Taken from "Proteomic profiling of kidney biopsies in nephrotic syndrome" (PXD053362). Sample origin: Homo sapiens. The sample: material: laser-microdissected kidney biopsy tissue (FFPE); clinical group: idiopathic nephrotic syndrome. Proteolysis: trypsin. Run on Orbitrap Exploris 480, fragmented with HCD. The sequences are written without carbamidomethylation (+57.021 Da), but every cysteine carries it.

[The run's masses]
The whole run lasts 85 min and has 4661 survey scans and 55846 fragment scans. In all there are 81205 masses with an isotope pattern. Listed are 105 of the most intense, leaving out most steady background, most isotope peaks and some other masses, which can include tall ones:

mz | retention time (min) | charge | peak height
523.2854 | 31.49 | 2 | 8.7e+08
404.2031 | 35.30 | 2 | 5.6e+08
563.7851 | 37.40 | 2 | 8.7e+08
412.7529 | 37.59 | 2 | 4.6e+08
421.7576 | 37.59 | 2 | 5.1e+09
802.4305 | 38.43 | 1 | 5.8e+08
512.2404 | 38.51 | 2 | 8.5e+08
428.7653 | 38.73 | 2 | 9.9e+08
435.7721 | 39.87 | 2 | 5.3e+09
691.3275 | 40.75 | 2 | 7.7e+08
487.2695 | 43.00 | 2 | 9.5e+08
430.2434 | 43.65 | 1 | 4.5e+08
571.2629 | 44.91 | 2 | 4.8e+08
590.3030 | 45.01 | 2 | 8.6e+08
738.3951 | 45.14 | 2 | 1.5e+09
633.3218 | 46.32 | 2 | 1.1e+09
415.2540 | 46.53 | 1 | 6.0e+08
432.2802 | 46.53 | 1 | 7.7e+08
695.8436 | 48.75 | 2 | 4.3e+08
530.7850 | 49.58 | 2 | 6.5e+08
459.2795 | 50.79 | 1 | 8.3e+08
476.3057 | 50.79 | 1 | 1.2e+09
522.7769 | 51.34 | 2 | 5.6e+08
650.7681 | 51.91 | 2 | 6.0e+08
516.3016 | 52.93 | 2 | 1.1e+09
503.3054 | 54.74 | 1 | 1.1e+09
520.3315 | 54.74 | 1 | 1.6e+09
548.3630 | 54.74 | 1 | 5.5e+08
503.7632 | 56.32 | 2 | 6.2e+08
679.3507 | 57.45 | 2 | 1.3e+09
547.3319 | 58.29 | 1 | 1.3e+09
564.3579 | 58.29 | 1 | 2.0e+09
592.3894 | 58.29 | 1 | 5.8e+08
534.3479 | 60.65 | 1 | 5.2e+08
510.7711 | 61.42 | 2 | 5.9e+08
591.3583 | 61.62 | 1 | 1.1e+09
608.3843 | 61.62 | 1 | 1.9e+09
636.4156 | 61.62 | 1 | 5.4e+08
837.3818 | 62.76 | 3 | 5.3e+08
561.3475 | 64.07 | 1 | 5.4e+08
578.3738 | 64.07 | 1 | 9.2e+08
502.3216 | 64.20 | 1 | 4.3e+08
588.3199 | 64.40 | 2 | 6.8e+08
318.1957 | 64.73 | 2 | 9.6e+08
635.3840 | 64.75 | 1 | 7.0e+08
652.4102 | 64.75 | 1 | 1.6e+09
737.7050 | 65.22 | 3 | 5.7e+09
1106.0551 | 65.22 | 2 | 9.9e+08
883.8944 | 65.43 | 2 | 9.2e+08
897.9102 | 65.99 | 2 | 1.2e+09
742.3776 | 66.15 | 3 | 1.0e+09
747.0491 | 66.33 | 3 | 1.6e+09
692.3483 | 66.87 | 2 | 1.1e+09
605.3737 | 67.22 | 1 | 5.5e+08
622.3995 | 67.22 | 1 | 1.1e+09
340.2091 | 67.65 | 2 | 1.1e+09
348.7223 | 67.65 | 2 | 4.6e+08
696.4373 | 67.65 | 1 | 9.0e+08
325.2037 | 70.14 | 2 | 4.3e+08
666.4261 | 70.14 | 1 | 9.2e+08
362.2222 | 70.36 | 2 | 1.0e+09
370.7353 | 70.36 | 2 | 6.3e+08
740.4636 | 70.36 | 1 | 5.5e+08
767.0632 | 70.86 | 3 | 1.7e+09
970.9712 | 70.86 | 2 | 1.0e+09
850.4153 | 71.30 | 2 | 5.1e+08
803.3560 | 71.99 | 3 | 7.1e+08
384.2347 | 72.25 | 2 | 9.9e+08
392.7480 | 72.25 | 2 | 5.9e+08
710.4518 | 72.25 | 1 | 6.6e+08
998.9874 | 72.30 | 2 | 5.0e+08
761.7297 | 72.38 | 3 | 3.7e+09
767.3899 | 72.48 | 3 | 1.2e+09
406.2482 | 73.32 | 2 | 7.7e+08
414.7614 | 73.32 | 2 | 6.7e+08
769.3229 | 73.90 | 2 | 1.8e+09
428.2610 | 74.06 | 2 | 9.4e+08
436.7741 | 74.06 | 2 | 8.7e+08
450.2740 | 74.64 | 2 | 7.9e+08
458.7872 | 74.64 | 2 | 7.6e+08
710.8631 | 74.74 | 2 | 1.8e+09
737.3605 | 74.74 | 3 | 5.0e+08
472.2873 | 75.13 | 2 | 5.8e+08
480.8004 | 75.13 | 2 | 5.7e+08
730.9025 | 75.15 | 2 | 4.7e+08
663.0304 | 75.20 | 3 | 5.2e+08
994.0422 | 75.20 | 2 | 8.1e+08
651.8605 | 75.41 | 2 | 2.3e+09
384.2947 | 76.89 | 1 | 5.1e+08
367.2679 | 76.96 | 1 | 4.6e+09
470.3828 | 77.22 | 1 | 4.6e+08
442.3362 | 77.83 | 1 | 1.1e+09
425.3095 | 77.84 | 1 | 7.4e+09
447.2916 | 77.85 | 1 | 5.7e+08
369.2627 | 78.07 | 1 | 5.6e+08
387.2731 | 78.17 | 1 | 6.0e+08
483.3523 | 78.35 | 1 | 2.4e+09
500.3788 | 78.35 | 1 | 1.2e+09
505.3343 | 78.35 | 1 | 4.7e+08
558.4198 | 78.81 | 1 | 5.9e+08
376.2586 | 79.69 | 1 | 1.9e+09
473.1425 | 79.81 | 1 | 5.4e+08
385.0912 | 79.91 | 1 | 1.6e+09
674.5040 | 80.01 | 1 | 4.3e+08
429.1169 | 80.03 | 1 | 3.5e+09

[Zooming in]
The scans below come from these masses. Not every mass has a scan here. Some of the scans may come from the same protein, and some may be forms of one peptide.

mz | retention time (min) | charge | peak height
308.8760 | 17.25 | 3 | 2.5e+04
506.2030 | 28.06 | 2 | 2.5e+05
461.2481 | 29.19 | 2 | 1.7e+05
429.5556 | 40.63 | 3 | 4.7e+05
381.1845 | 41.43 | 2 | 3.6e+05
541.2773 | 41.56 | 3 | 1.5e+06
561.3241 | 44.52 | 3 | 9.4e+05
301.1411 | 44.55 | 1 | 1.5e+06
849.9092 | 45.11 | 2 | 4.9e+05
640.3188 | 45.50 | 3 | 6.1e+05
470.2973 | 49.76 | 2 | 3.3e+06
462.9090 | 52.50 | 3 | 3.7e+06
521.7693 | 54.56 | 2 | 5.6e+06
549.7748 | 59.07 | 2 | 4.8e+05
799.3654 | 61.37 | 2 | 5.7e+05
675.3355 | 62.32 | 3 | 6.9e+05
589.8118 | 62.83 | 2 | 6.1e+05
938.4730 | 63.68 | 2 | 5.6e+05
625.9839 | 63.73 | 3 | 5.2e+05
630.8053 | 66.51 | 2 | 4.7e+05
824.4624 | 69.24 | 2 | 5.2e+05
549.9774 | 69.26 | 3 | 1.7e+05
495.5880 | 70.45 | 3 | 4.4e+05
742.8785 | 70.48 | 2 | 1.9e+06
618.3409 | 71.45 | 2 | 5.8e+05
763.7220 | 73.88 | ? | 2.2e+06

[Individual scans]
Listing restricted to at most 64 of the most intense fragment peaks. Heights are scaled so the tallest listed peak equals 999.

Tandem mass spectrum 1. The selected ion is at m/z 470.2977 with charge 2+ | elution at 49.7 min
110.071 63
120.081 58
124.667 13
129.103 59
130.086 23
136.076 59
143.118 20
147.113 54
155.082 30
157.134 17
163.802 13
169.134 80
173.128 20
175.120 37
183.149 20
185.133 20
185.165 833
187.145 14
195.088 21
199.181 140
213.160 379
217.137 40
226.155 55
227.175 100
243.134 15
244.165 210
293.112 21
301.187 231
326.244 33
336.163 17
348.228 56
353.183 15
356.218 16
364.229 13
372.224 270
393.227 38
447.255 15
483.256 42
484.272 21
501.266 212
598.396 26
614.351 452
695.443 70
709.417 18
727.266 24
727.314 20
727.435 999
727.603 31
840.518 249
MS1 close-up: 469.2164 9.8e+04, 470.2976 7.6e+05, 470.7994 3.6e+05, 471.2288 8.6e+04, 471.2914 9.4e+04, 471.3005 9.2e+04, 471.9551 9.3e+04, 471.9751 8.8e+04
Peptide: VLLLEAGPK
Posterior probability: 99%
Peak annotations: 129.103 [y1-H2O] | 130.086 [y1-NH3] | 147.113 [y1] | 155.082 [GP internal] | 185.165 [a2] | 199.181 [LL-CO internal] | 213.160 [b2] | 226.155 [y2-H2O] | 227.175 [LL internal] | 243.134 [LE internal] | 244.165 [y2] | 301.187 [y3] | 326.244 [b3] | 356.218 [LLE internal] | 372.224 [y4] | 483.256 [y5-H2O] | 501.266 [y5] | 614.351 [y6] | 727.435 [y7] | 840.518 [y8]

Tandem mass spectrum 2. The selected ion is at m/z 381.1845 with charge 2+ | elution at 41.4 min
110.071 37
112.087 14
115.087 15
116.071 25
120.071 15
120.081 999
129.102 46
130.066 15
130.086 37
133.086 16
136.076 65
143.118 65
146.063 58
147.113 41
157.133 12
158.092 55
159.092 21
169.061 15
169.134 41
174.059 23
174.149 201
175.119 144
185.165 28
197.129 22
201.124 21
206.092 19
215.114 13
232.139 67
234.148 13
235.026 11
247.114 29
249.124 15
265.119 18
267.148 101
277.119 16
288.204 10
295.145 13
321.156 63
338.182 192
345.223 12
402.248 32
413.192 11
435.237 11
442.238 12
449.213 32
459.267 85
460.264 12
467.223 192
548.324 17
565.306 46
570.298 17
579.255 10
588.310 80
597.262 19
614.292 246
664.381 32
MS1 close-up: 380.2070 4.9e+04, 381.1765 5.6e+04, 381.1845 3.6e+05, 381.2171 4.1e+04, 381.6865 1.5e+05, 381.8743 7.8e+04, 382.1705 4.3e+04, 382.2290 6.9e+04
Peptide: (+42.01)-MEGGLGR
Posterior probability: 99%
Peak annotations: 112.087 [imm R-NH3] | 146.063 [a1] | 158.092 [y1-NH3] | 174.059 [b1] | 175.119 [y1] | 215.114 [y2-NH3] | 232.139 [y2] | 345.223 [y3] | 402.248 [y4] | 442.238 [y5-NH3] | 459.267 [y5] | 570.298 [y6-H2O] | 588.310 [y6]

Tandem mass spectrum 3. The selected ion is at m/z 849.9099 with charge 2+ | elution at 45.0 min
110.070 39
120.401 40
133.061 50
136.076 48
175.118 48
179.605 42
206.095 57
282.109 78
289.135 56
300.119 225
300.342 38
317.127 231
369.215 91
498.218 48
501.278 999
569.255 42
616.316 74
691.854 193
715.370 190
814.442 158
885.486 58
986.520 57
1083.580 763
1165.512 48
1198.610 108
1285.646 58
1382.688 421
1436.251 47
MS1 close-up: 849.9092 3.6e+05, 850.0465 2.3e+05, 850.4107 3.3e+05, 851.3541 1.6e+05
Peptide: MGQPSDPTAVVDPQTR
Posterior probability: 99%
Peak annotations: 175.118 [y1] | 282.109 [PSD-H2O internal] | 289.135 [a3] | 300.119 [PSD internal] | 317.127 [b3] | 369.215 [PTAV internal] | 498.218 [PSDPT internal] | 501.278 [y4] | 569.255 [PSDPTA internal] | 616.316 [y5] | 691.854 [y13^2+] | 715.370 [y6] | 814.442 [y7] | 885.486 [y8] | 986.520 [y9] | 1083.580 [y10] | 1198.610 [y11] | 1285.646 [y12] | 1382.688 [y13]

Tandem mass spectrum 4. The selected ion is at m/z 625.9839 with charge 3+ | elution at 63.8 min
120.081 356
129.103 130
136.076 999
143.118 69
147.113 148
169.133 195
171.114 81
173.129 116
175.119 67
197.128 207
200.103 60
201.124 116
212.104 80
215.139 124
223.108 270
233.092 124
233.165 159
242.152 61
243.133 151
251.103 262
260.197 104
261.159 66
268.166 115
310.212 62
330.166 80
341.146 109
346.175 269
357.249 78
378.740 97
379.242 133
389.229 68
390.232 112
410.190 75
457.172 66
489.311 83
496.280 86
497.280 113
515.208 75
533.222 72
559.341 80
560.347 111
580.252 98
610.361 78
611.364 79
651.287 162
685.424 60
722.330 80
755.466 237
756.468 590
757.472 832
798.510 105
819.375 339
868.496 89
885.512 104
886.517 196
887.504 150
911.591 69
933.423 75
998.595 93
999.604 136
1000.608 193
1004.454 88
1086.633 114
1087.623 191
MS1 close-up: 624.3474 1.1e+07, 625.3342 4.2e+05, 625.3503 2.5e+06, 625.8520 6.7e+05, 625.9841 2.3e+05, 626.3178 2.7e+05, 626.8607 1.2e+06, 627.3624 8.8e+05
Peptide: ASFSAVPVLANPAATSGCR
Posterior probability: 90%
Peak annotations: 120.081 [imm F] | 175.119 [y1] | 410.190 [y8^2+] | 580.252 [y5] | 651.287 [y6] | 722.330 [y7] | 819.375 [y8] | 933.423 [y9] | 1004.454 [y10]

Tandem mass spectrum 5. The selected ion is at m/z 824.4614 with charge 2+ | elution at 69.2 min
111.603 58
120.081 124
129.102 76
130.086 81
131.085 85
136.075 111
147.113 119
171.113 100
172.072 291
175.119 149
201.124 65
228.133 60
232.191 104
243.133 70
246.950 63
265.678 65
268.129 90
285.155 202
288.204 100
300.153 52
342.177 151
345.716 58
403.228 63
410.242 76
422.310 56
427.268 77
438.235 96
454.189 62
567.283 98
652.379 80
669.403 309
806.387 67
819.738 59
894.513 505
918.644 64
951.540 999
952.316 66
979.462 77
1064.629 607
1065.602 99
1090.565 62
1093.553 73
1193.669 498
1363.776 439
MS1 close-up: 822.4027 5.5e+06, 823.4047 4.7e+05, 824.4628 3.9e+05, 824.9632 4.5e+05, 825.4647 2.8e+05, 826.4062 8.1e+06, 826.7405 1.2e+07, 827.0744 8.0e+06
Peptide: NGLGLELGPQPQGVLR
Posterior probability: 99%
Peak annotations: 171.113 [GL internal] | 172.072 [b2] | 175.119 [y1] | 228.133 [GLG internal] | 243.133 [LE internal] | 268.129 [b3-NH3] | 285.155 [b3] | 288.204 [y2] | 342.177 [b4] | 427.268 [y4-NH3] | 438.235 [b5-NH3] | 567.283 [b6-NH3] | 652.379 [y6-NH3] | 669.403 [y6] | 894.513 [y8] | 951.540 [y9] | 1064.629 [y10] | 1193.669 [y11] | 1363.776 [y13]

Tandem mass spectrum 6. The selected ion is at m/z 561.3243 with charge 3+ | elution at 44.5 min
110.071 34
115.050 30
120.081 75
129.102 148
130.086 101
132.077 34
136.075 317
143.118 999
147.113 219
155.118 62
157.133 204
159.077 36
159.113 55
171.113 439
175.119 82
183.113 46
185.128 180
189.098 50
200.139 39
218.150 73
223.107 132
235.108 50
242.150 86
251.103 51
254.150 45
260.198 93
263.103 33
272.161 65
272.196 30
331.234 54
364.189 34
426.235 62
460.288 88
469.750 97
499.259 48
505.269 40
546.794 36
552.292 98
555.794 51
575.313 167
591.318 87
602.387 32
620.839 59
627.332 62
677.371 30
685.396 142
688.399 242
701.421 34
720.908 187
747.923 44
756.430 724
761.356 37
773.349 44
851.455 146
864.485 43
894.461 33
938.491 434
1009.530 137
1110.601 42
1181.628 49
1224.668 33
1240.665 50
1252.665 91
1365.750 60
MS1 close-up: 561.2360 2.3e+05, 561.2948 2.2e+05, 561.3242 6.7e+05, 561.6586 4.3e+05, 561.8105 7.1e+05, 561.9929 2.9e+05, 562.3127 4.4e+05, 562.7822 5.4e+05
Peptide: AVAASKERN(-17.03)GLSLAALK
Posterior probability: 35%
Alternatives: something unlisted [65%]
Peak annotations: 129.102 [y1-H2O] | 130.086 [y1-NH3] | 143.118 [a2] | 147.113 [y1] | 157.133 [LA-CO internal] | 159.077 [AS internal] | 171.113 [b2] | 185.128 [LA internal] | 242.150 [b3] | 254.150 [SLA-H2O internal] | 260.198 [y2] | 272.161 [SLA internal] | 331.234 [y3] | 602.387 [y6] | 685.396 [y13^2+] | 720.908 [y14^2+] | 747.923 [y15-NH3^2+] | 756.430 [y15^2+]

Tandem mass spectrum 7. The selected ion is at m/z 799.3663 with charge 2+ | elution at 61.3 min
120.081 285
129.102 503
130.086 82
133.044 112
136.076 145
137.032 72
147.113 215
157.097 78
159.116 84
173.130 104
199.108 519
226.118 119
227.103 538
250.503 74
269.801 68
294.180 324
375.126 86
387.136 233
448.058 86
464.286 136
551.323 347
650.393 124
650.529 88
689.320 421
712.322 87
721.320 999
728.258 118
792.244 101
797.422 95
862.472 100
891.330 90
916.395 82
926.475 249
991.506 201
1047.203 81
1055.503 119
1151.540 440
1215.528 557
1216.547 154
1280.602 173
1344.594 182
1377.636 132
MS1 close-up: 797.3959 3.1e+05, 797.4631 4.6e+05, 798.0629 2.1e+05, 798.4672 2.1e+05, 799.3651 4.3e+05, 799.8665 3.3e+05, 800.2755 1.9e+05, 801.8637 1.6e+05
Peptide: GVPECEEM(+15.99)VSGLFK
Posterior probability: 99%
Peak annotations: 120.081 [imm F] | 129.102 [a2] | 130.086 [y1-NH3] | 133.044 [imm C(cam)] | 147.113 [y1] | 157.097 [b2] | 199.108 [PE-CO internal] | 227.103 [PE internal] | 294.180 [y2] | 387.136 [PEC internal] | 464.286 [y4] | 551.323 [y5] | 650.393 [y6] | 689.320 [y12-CH4SO^2+] | 712.322 [y12-H2O^2+] | 721.320 [y12^2+] | 797.422 [y7] | 862.472 [y8-CH4SO] | 926.475 [y8] | 991.506 [y9-CH4SO] | 1055.503 [y9] | 1151.540 [y10-CH4SO] | 1215.528 [y10] | 1344.594 [y11] | 1377.636 [y12-CH4SO]

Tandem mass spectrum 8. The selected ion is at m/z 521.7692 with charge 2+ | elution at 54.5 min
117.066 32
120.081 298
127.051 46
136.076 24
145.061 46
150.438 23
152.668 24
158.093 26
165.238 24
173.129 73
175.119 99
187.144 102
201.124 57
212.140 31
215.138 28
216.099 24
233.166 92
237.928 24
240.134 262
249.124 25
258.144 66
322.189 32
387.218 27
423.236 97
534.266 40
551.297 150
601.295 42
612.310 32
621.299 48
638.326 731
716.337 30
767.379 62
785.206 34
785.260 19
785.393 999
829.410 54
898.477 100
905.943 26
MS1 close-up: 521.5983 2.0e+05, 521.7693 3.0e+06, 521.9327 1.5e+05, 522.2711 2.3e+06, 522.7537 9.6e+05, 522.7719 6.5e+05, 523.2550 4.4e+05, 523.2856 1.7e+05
Peptide: GSIFSQTFR
Posterior probability: 99%
Peak annotations: 117.066 [a2] | 120.081 [imm F] | 127.051 [b2-H2O] | 145.061 [b2] | 158.093 [y1-NH3] | 173.129 [SI-CO internal] | 175.119 [y1] | 201.124 [SI internal] | 216.099 [SQ internal] | 240.134 [b3-H2O] | 249.124 [TF internal] | 258.144 [b3] | 322.189 [y2] | 423.236 [y3] | 534.266 [y4-NH3] | 551.297 [y4] | 621.299 [y5-NH3] | 638.326 [y5] | 767.379 [y6-H2O] | 785.393 [y6] | 898.477 [y7]

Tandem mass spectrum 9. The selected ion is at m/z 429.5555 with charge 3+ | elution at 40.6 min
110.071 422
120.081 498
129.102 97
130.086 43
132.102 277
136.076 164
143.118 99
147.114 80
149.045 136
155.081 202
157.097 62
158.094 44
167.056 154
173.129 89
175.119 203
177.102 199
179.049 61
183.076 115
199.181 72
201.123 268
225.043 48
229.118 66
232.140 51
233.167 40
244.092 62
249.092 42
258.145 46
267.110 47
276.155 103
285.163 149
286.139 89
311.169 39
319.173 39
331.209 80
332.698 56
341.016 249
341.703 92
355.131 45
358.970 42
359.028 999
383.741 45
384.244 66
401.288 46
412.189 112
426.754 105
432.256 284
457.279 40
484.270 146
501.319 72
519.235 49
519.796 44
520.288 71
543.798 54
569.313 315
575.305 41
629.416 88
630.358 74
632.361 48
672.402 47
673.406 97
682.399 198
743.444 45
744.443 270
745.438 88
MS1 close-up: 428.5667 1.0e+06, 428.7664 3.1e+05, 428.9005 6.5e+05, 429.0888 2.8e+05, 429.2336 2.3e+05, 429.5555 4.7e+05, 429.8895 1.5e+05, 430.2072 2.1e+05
Peptide: M(+15.99)TADGILHTVGR
Posterior probability: 99%
Peak annotations: 110.071 [imm H] | 158.094 [y1-NH3] | 175.119 [y1] | 232.140 [y2] | 244.092 [ADG internal] | 249.092 [b2] | 258.145 [TVG internal] | 276.155 [y5-H2O^2+] | 285.163 [y5^2+] | 286.139 [DGI internal] | 331.209 [y3] | 332.698 [y6-H2O^2+] | 341.703 [y6^2+] | 426.754 [y8^2+] | 432.256 [y4] | 484.270 [y9^2+] | 569.313 [y5] | 682.399 [y6]

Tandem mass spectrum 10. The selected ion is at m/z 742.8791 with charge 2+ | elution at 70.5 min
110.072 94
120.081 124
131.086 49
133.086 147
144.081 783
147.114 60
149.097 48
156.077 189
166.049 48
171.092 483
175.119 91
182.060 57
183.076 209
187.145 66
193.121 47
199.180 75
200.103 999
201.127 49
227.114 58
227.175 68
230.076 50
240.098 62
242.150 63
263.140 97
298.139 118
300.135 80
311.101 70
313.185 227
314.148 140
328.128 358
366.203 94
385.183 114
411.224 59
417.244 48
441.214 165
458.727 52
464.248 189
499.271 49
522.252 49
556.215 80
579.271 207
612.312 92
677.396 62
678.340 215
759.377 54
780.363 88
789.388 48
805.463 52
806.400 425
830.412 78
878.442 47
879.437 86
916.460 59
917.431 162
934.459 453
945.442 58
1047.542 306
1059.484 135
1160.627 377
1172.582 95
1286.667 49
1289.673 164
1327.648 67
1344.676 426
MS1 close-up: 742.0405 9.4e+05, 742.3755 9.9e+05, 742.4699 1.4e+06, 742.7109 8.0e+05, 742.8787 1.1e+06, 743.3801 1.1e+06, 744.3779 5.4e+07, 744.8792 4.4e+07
Peptide: AQIINDAFNLASAH
Posterior probability: 99%
Peak annotations: 110.072 [imm H] | 120.081 [imm F] | 156.077 [y1] | 183.076 [b2-NH3] | 200.103 [b2] | 227.114 [y2] | 313.185 [b3] | 314.148 [y3] | 385.183 [y4] | 612.312 [y6] | 759.377 [y7] | 830.412 [y8] | 945.442 [y9] | 1059.484 [y10]

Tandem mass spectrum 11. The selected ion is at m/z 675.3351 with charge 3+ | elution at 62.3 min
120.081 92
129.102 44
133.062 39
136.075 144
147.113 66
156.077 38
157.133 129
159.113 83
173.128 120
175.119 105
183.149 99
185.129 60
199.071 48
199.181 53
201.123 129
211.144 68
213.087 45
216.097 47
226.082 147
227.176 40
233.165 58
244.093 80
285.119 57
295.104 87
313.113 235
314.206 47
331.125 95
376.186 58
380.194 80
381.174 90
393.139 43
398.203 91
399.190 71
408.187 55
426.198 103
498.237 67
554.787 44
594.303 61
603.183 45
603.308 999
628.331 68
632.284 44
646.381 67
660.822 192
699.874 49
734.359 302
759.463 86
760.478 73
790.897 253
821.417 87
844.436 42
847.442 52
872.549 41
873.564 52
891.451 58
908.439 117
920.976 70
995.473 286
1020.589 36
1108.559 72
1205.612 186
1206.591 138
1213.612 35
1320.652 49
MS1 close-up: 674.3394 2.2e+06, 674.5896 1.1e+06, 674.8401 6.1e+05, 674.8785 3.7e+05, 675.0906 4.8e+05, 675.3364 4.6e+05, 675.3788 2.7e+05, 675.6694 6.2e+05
Peptide: ENSLLFDPLSSSSSNK(+14.02)ER
Posterior probability: 55%
Alternatives: ENSLLFDPLSSSSSNKE(+14.02)R [25%]; something unlisted [20%]
The doubt is over which residue is modified.
Peak annotations (first sequence): 120.081 [imm F] | 173.128 [SL-CO internal] | 175.119 [y1] | 183.149 [PL-CO internal] | 199.181 [LL-CO internal] | 201.123 [SL internal] | 211.144 [PL internal] | 213.087 [DP internal] | 216.097 [a2] | 226.082 [b2-H2O] | 227.176 [LL internal] | 244.093 [b2] | 313.113 [b3-H2O] | 314.206 [SLL internal] | 331.125 [b3] | 376.186 [LFD internal] | 426.198 [b4-H2O] | 498.237 [y9^2+] | 554.787 [y10^2+] | 594.303 [y11-H2O^2+] | 603.308 [y11^2+] | 660.822 [y12^2+] | 734.359 [y13^2+] | 790.897 [y14^2+] | 821.417 [y7] | 847.442 [y15^2+] | 908.439 [y8] | 995.473 [y9] | 1108.559 [y10] | 1205.612 [y11] | 1320.652 [y12]

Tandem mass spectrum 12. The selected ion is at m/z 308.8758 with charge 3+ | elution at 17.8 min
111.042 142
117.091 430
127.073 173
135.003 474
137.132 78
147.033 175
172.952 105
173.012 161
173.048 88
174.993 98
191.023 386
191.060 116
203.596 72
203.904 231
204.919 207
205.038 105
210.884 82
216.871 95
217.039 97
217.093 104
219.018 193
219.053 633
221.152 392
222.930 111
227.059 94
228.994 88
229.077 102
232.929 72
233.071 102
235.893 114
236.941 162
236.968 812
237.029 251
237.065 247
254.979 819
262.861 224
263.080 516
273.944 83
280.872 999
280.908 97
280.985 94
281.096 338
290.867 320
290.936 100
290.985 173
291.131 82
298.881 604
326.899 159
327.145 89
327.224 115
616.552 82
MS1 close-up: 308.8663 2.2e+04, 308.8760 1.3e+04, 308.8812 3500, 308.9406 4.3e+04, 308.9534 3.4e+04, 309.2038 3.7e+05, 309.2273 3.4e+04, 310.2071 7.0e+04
Peptide: unidentified

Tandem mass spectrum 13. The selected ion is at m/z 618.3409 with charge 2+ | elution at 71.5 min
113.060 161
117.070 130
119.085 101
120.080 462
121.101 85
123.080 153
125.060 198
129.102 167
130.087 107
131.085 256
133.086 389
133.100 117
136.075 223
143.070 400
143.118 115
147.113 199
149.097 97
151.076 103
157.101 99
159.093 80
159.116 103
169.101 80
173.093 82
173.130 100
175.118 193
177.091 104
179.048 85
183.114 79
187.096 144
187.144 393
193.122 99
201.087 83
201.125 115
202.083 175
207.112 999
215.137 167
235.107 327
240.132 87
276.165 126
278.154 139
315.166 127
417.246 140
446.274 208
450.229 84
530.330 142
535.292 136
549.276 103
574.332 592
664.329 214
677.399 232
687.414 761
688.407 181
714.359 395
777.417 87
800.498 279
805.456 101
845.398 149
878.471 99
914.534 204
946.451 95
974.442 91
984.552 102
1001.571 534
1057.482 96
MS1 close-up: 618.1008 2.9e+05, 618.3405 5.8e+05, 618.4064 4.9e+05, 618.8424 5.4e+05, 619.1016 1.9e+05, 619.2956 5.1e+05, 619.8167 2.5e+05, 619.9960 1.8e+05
Peptide: SFSNLIQAVTR
Posterior probability: 99%
Peak annotations: 120.080 [imm F] | 175.118 [y1] | 207.112 [a2] | 235.107 [b2] | 276.165 [y2] | 315.166 [SNL internal] | 446.274 [y4] | 574.332 [y5] | 687.414 [y6] | 800.498 [y7] | 914.534 [y8] | 984.552 [y9-NH3] | 1001.571 [y9]

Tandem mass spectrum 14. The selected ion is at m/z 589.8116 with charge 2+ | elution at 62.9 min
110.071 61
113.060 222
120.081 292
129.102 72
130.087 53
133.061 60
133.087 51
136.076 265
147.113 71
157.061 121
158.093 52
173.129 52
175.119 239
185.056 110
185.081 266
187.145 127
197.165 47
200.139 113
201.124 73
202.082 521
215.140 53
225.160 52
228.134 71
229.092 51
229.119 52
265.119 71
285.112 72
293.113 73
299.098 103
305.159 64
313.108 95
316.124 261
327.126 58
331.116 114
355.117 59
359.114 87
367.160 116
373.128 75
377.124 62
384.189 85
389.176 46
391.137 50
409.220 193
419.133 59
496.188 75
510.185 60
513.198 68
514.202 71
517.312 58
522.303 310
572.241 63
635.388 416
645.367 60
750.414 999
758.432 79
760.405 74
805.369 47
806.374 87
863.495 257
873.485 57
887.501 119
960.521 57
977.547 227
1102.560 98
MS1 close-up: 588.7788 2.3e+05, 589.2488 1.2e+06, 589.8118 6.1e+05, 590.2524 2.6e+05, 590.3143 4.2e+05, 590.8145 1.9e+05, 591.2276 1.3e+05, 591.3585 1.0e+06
Peptide: SNNIDIISFR
Posterior probability: 99%
Peak annotations: 120.081 [imm F] | 158.093 [y1-NH3] | 173.129 [IS-CO internal] | 175.119 [y1] | 185.056 [b2-NH3] | 200.139 [NI-CO internal] | 201.124 [IS internal] | 202.082 [b2] | 228.134 [NI internal] | 229.092 [NN internal] | 229.119 [ID internal] | 299.098 [b3-NH3] | 305.159 [y2-NH3] | 316.124 [b3] | 409.220 [y3] | 522.303 [y4] | 635.388 [y5] | 750.414 [y6] | 863.495 [y7] | 960.521 [y8-NH3] | 977.547 [y8]

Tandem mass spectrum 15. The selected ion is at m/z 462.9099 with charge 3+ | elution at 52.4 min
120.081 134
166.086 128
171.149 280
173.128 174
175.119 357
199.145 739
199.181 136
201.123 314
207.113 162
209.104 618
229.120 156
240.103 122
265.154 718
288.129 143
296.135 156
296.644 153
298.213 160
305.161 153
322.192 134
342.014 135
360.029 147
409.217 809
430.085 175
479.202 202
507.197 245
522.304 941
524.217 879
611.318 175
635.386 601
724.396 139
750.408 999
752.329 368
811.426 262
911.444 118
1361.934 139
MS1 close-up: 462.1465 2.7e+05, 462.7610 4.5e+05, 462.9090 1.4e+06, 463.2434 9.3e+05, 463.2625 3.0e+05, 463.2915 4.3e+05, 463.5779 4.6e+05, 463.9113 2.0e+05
Relative to scan 14, this peptide measures about 208.10 Da heavier. Shared peaks include that scan's y1, y3, y4, y5 and y6. Moved by the same mass: that scan's b3 to 524.217 (b5 here).
Peptide: AHSNNIDIISFR
Posterior probability: 99%
Peak annotations: 120.081 [imm F] | 173.128 [IS-CO internal] | 175.119 [y1] | 201.123 [IS internal] | 209.104 [b2] | 296.135 [b3] | 305.161 [y2-NH3] | 322.192 [y2] | 409.217 [y3] | 507.197 [b5-NH3] | 522.304 [y4] | 524.217 [b5] | 635.386 [y5] | 750.408 [y6] | 752.329 [b7]

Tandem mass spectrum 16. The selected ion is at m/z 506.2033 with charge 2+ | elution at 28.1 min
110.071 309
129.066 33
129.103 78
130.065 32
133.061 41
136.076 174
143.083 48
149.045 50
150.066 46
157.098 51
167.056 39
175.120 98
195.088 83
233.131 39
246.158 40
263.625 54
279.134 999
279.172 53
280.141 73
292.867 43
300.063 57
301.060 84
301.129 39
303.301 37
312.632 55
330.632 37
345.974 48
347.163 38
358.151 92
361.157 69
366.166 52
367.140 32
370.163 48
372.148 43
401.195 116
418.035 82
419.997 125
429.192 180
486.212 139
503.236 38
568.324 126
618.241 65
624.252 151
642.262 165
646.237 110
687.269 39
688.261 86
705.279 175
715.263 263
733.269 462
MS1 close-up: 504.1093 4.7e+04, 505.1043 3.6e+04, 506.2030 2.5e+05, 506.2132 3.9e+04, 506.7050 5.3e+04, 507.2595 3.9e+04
Peptide: GAYHGCSPY
Posterior probability: 95%
Peak annotations: 110.071 [imm H] | 129.066 [b2] | 136.076 [imm Y] | 195.088 [HG internal] | 279.134 [y2] | 301.129 [YH internal] | 358.151 [YHG internal] | 366.166 [y3] | 367.140 [b7^2+] | 401.195 [a4] | 429.192 [b4] | 486.212 [b5] | 646.237 [b6] | 705.279 [a7] | 715.263 [b7-H2O] | 733.269 [b7]

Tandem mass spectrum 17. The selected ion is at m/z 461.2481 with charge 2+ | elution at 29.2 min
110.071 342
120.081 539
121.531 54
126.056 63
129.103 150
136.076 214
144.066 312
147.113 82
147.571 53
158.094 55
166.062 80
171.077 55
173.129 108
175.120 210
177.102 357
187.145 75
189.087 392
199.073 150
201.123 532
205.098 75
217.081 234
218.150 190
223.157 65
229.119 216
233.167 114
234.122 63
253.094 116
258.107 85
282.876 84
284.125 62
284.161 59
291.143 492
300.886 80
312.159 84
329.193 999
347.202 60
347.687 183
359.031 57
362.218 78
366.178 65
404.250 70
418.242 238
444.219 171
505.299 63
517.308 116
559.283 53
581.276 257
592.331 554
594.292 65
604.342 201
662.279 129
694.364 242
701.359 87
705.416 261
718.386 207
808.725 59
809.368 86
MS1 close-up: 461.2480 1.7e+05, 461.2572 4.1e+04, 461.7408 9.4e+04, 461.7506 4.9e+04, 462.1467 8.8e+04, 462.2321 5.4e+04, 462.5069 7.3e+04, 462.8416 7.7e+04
Peptide: DTLSTSVAK
Posterior probability: 99%
Peak annotations: 129.103 [y1-H2O] | 147.113 [y1] | 189.087 [a2] | 199.073 [b2-H2O] | 201.123 [y2-NH3] | 217.081 [b2] | 218.150 [y2] | 312.159 [b3-H2O] | 404.250 [y4] | 505.299 [y5] | 592.331 [y6] | 705.416 [y7]

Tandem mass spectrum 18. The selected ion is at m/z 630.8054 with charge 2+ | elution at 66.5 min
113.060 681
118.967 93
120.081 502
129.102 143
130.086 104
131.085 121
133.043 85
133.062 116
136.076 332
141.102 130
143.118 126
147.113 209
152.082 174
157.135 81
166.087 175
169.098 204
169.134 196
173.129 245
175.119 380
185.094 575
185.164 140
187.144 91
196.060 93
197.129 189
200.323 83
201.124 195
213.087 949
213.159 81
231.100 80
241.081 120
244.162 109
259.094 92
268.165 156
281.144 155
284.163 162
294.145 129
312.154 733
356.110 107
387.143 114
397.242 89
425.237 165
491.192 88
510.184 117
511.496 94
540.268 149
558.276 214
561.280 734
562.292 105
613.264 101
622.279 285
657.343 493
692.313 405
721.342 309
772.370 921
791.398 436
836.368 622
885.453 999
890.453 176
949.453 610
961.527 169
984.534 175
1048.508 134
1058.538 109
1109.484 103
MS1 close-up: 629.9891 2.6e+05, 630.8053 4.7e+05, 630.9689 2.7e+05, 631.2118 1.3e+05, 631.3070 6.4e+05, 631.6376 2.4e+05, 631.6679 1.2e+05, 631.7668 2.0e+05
Peptide: DPVLDVWNM(+15.99)R
Posterior probability: 99%
Peak annotations: 175.119 [y1] | 185.094 [a2] | 213.087 [b2] | 284.163 [a3] | 294.145 [b3-H2O] | 312.154 [b3] | 397.242 [a4] | 425.237 [b4] | 540.268 [b5] | 558.276 [y4-CH4SO] | 622.279 [y4] | 657.343 [y5-CH4SO] | 721.342 [y5] | 772.370 [y6-CH4SO] | 836.368 [y6] | 885.453 [y7-CH4SO] | 949.453 [y7] | 1048.508 [y8]

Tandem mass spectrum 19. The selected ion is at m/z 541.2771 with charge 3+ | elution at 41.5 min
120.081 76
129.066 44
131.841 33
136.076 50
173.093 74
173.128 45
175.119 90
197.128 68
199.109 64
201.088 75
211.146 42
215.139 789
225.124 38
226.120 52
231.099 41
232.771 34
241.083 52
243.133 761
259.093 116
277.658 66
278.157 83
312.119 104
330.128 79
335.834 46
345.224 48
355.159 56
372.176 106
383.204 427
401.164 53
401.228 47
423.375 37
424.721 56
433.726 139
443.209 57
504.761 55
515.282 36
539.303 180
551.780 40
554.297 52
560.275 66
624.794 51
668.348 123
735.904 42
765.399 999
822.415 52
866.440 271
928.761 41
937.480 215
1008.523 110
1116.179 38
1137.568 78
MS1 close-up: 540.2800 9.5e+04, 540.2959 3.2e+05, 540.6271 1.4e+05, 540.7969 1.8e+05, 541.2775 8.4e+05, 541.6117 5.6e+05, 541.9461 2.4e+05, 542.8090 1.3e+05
Peptide: LELEEAATPEGHAVR
Posterior probability: 99%
Peak annotations: 173.093 [AT internal] | 175.119 [y1] | 199.109 [TP internal] | 201.088 [EA internal] | 215.139 [a2] | 225.124 [b2-H2O] | 231.099 [EE-CO internal] | 241.083 [EE-H2O internal] | 243.133 [b2] | 259.093 [EE internal] | 312.119 [EEA-H2O internal] | 330.128 [EEA internal] | 345.224 [y3] | 372.176 [ELE internal] | 383.204 [y7^2+] | 401.164 [EEAA internal] | 424.721 [y8-H2O^2+] | 433.726 [y8^2+] | 504.761 [y10^2+] | 539.303 [y5] | 560.275 [y11-H2O^2+] | 624.794 [y12-H2O^2+] | 668.348 [y6] | 765.399 [y7] | 866.440 [y8] | 937.480 [y9] | 1008.523 [y10] | 1137.568 [y11]

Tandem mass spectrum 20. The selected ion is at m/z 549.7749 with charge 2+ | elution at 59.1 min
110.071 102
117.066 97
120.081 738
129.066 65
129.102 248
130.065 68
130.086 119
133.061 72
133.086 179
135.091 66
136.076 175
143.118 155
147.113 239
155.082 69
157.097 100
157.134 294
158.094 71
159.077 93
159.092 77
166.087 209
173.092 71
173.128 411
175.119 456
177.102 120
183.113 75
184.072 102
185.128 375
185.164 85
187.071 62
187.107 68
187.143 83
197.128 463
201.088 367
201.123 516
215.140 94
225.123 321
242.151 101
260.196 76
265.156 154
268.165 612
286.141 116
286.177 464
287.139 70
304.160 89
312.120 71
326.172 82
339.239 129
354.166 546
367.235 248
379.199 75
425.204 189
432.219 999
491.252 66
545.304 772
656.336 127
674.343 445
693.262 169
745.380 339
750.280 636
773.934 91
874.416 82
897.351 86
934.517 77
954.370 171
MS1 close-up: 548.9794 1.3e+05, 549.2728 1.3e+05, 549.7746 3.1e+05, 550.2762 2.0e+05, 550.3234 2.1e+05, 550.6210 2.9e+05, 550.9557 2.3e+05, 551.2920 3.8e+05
Peptide: (-17.03)-QLEAELGAER
Posterior probability: 99%
Peak annotations: 158.094 [y1-NH3] | 175.119 [y1] | 197.128 [a2] | 225.123 [b2] | 242.151 [LGA internal] | 287.139 [y2-NH3] | 304.160 [y2] | 326.172 [a3] | 354.166 [b3] | 425.204 [b4] | 432.219 [y4] | 545.304 [y5] | 656.336 [y6-H2O] | 674.343 [y6] | 745.380 [y7] | 874.416 [y8]

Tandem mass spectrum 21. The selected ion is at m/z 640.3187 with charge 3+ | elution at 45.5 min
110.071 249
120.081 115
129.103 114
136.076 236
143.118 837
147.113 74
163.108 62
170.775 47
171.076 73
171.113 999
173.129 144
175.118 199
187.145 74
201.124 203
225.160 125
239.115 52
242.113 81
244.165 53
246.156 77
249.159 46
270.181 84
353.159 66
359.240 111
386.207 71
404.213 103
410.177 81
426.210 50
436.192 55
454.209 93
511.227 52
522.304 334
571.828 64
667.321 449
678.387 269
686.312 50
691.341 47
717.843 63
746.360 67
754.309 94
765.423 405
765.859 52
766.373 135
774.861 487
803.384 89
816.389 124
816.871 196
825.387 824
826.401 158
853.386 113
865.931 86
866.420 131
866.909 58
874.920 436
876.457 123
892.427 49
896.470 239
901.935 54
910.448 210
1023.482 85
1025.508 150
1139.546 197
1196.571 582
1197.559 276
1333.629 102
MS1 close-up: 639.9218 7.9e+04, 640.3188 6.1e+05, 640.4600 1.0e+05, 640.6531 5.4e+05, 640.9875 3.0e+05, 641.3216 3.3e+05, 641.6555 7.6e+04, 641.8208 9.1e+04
Peptide: VAVTGGTHGNEMSGVYLAR
Posterior probability: 99%
Peak annotations: 110.071 [imm H] | 136.076 [imm Y] | 143.118 [a2] | 171.113 [b2] | 173.129 [VT-CO internal] | 175.118 [y1] | 201.124 [VT internal] | 239.115 [TH internal] | 246.156 [y2] | 270.181 [b3] | 353.159 [GGTH internal] | 359.240 [y3] | 410.177 [THGN internal] | 522.304 [y4] | 667.321 [y12^2+] | 678.387 [y6] | 717.843 [y13^2+] | 746.360 [y14^2+] | 765.423 [y7] | 765.859 [y15-H2O^2+] | 774.861 [y15^2+] | 816.389 [y16-H2O^2+] | 816.871 [y16-NH3^2+] | 825.387 [y16^2+] | 866.420 [y17-NH3^2+] | 874.920 [y17^2+] | 896.470 [y8] | 901.935 [y18-NH3^2+] | 910.448 [y18^2+] | 1023.482 [b11] | 1025.508 [y9] | 1139.546 [y10] | 1196.571 [y11] | 1333.629 [y12]

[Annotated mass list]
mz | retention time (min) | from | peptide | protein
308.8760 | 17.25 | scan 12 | no label | -
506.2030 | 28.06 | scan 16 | GAYHGCSPY | AGXT2
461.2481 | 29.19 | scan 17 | DTLSTSVAK | AGXT2
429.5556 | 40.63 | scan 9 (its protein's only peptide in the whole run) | M(+15.99)TADGILHTVGR | SLC22A11 (rests on one peptide)
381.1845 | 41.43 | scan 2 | (+42.01)-MEGGLGR | SPR
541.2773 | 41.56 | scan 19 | LELEEAATPEGHAVR | LAMA5
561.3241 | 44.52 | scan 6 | AVAASKERN(-17.03)GLSLAALK (only a guess) | H1-5, if the peptide is right
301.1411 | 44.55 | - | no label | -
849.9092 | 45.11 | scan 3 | MGQPSDPTAVVDPQTR | CHDH
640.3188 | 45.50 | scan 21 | VAVTGGTHGNEMSGVYLAR | ACY3
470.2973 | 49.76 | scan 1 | VLLLEAGPK | CHDH
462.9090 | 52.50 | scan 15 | AHSNNIDIISFR | AGXT2
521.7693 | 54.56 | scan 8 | GSIFSQTFR | AGXT2
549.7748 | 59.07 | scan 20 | (-17.03)-QLEAELGAER | SPR
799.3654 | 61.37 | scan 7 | GVPECEEM(+15.99)VSGLFK | ANPEP
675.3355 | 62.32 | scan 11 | ENSLLFDPLSSSSSNK(+14.02)ER (site uncertain) | ANPEP
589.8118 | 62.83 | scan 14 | SNNIDIISFR | AGXT2
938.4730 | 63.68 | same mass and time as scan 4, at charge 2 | ASFSAVPVLANPAATSGCR | ACY3
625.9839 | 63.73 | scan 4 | ASFSAVPVLANPAATSGCR | ACY3
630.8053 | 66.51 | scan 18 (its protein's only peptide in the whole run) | DPVLDVWNM(+15.99)R | NDUFB11 (rests on one peptide)
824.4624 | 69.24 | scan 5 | NGLGLELGPQPQGVLR | ACY3
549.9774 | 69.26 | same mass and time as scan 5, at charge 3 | NGLGLELGPQPQGVLR | ACY3
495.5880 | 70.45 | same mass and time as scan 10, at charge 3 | AQIINDAFNLASAH | ANPEP
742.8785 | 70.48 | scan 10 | AQIINDAFNLASAH | ANPEP
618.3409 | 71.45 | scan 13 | SFSNLIQAVTR | ANPEP
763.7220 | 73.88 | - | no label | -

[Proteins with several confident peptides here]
- Scans 1 and 3: 2 peptides of Choline dehydrogenase, mitochondrial (CHDH, Q8NE62). These scans cover residues 67-75 and 518-533 of its 594 residues.
- Scans 2 and 20: 2 peptides of Sepiapterin reductase (SPR, P35270). These scans cover residues 1-7 and 49-58 of its 261 residues.
- Scans 4, 5 and 21: 3 peptides of N-acyl-aromatic-L-amino acid amidohydrolase (carboxylate-forming) (ACY3, Q96HD9). These scans cover residues 14-32, 44-62 and 173-188 of its 319 residues.
- Scans 7, 10, 11 and 13: 4 peptides of Aminopeptidase N (ANPEP, P15144). These scans cover residues 364-381, 659-672, 764-777 and 897-907 of its 967 residues.
- Scans 8, 14, 15, 16 and 17: 5 peptides of Alanine--glyoxylate aminotransferase 2, mitochondrial (AGXT2, Q9BYV1). These scans cover residues 183-203, 271-279 and 474-482 of its 514 residues.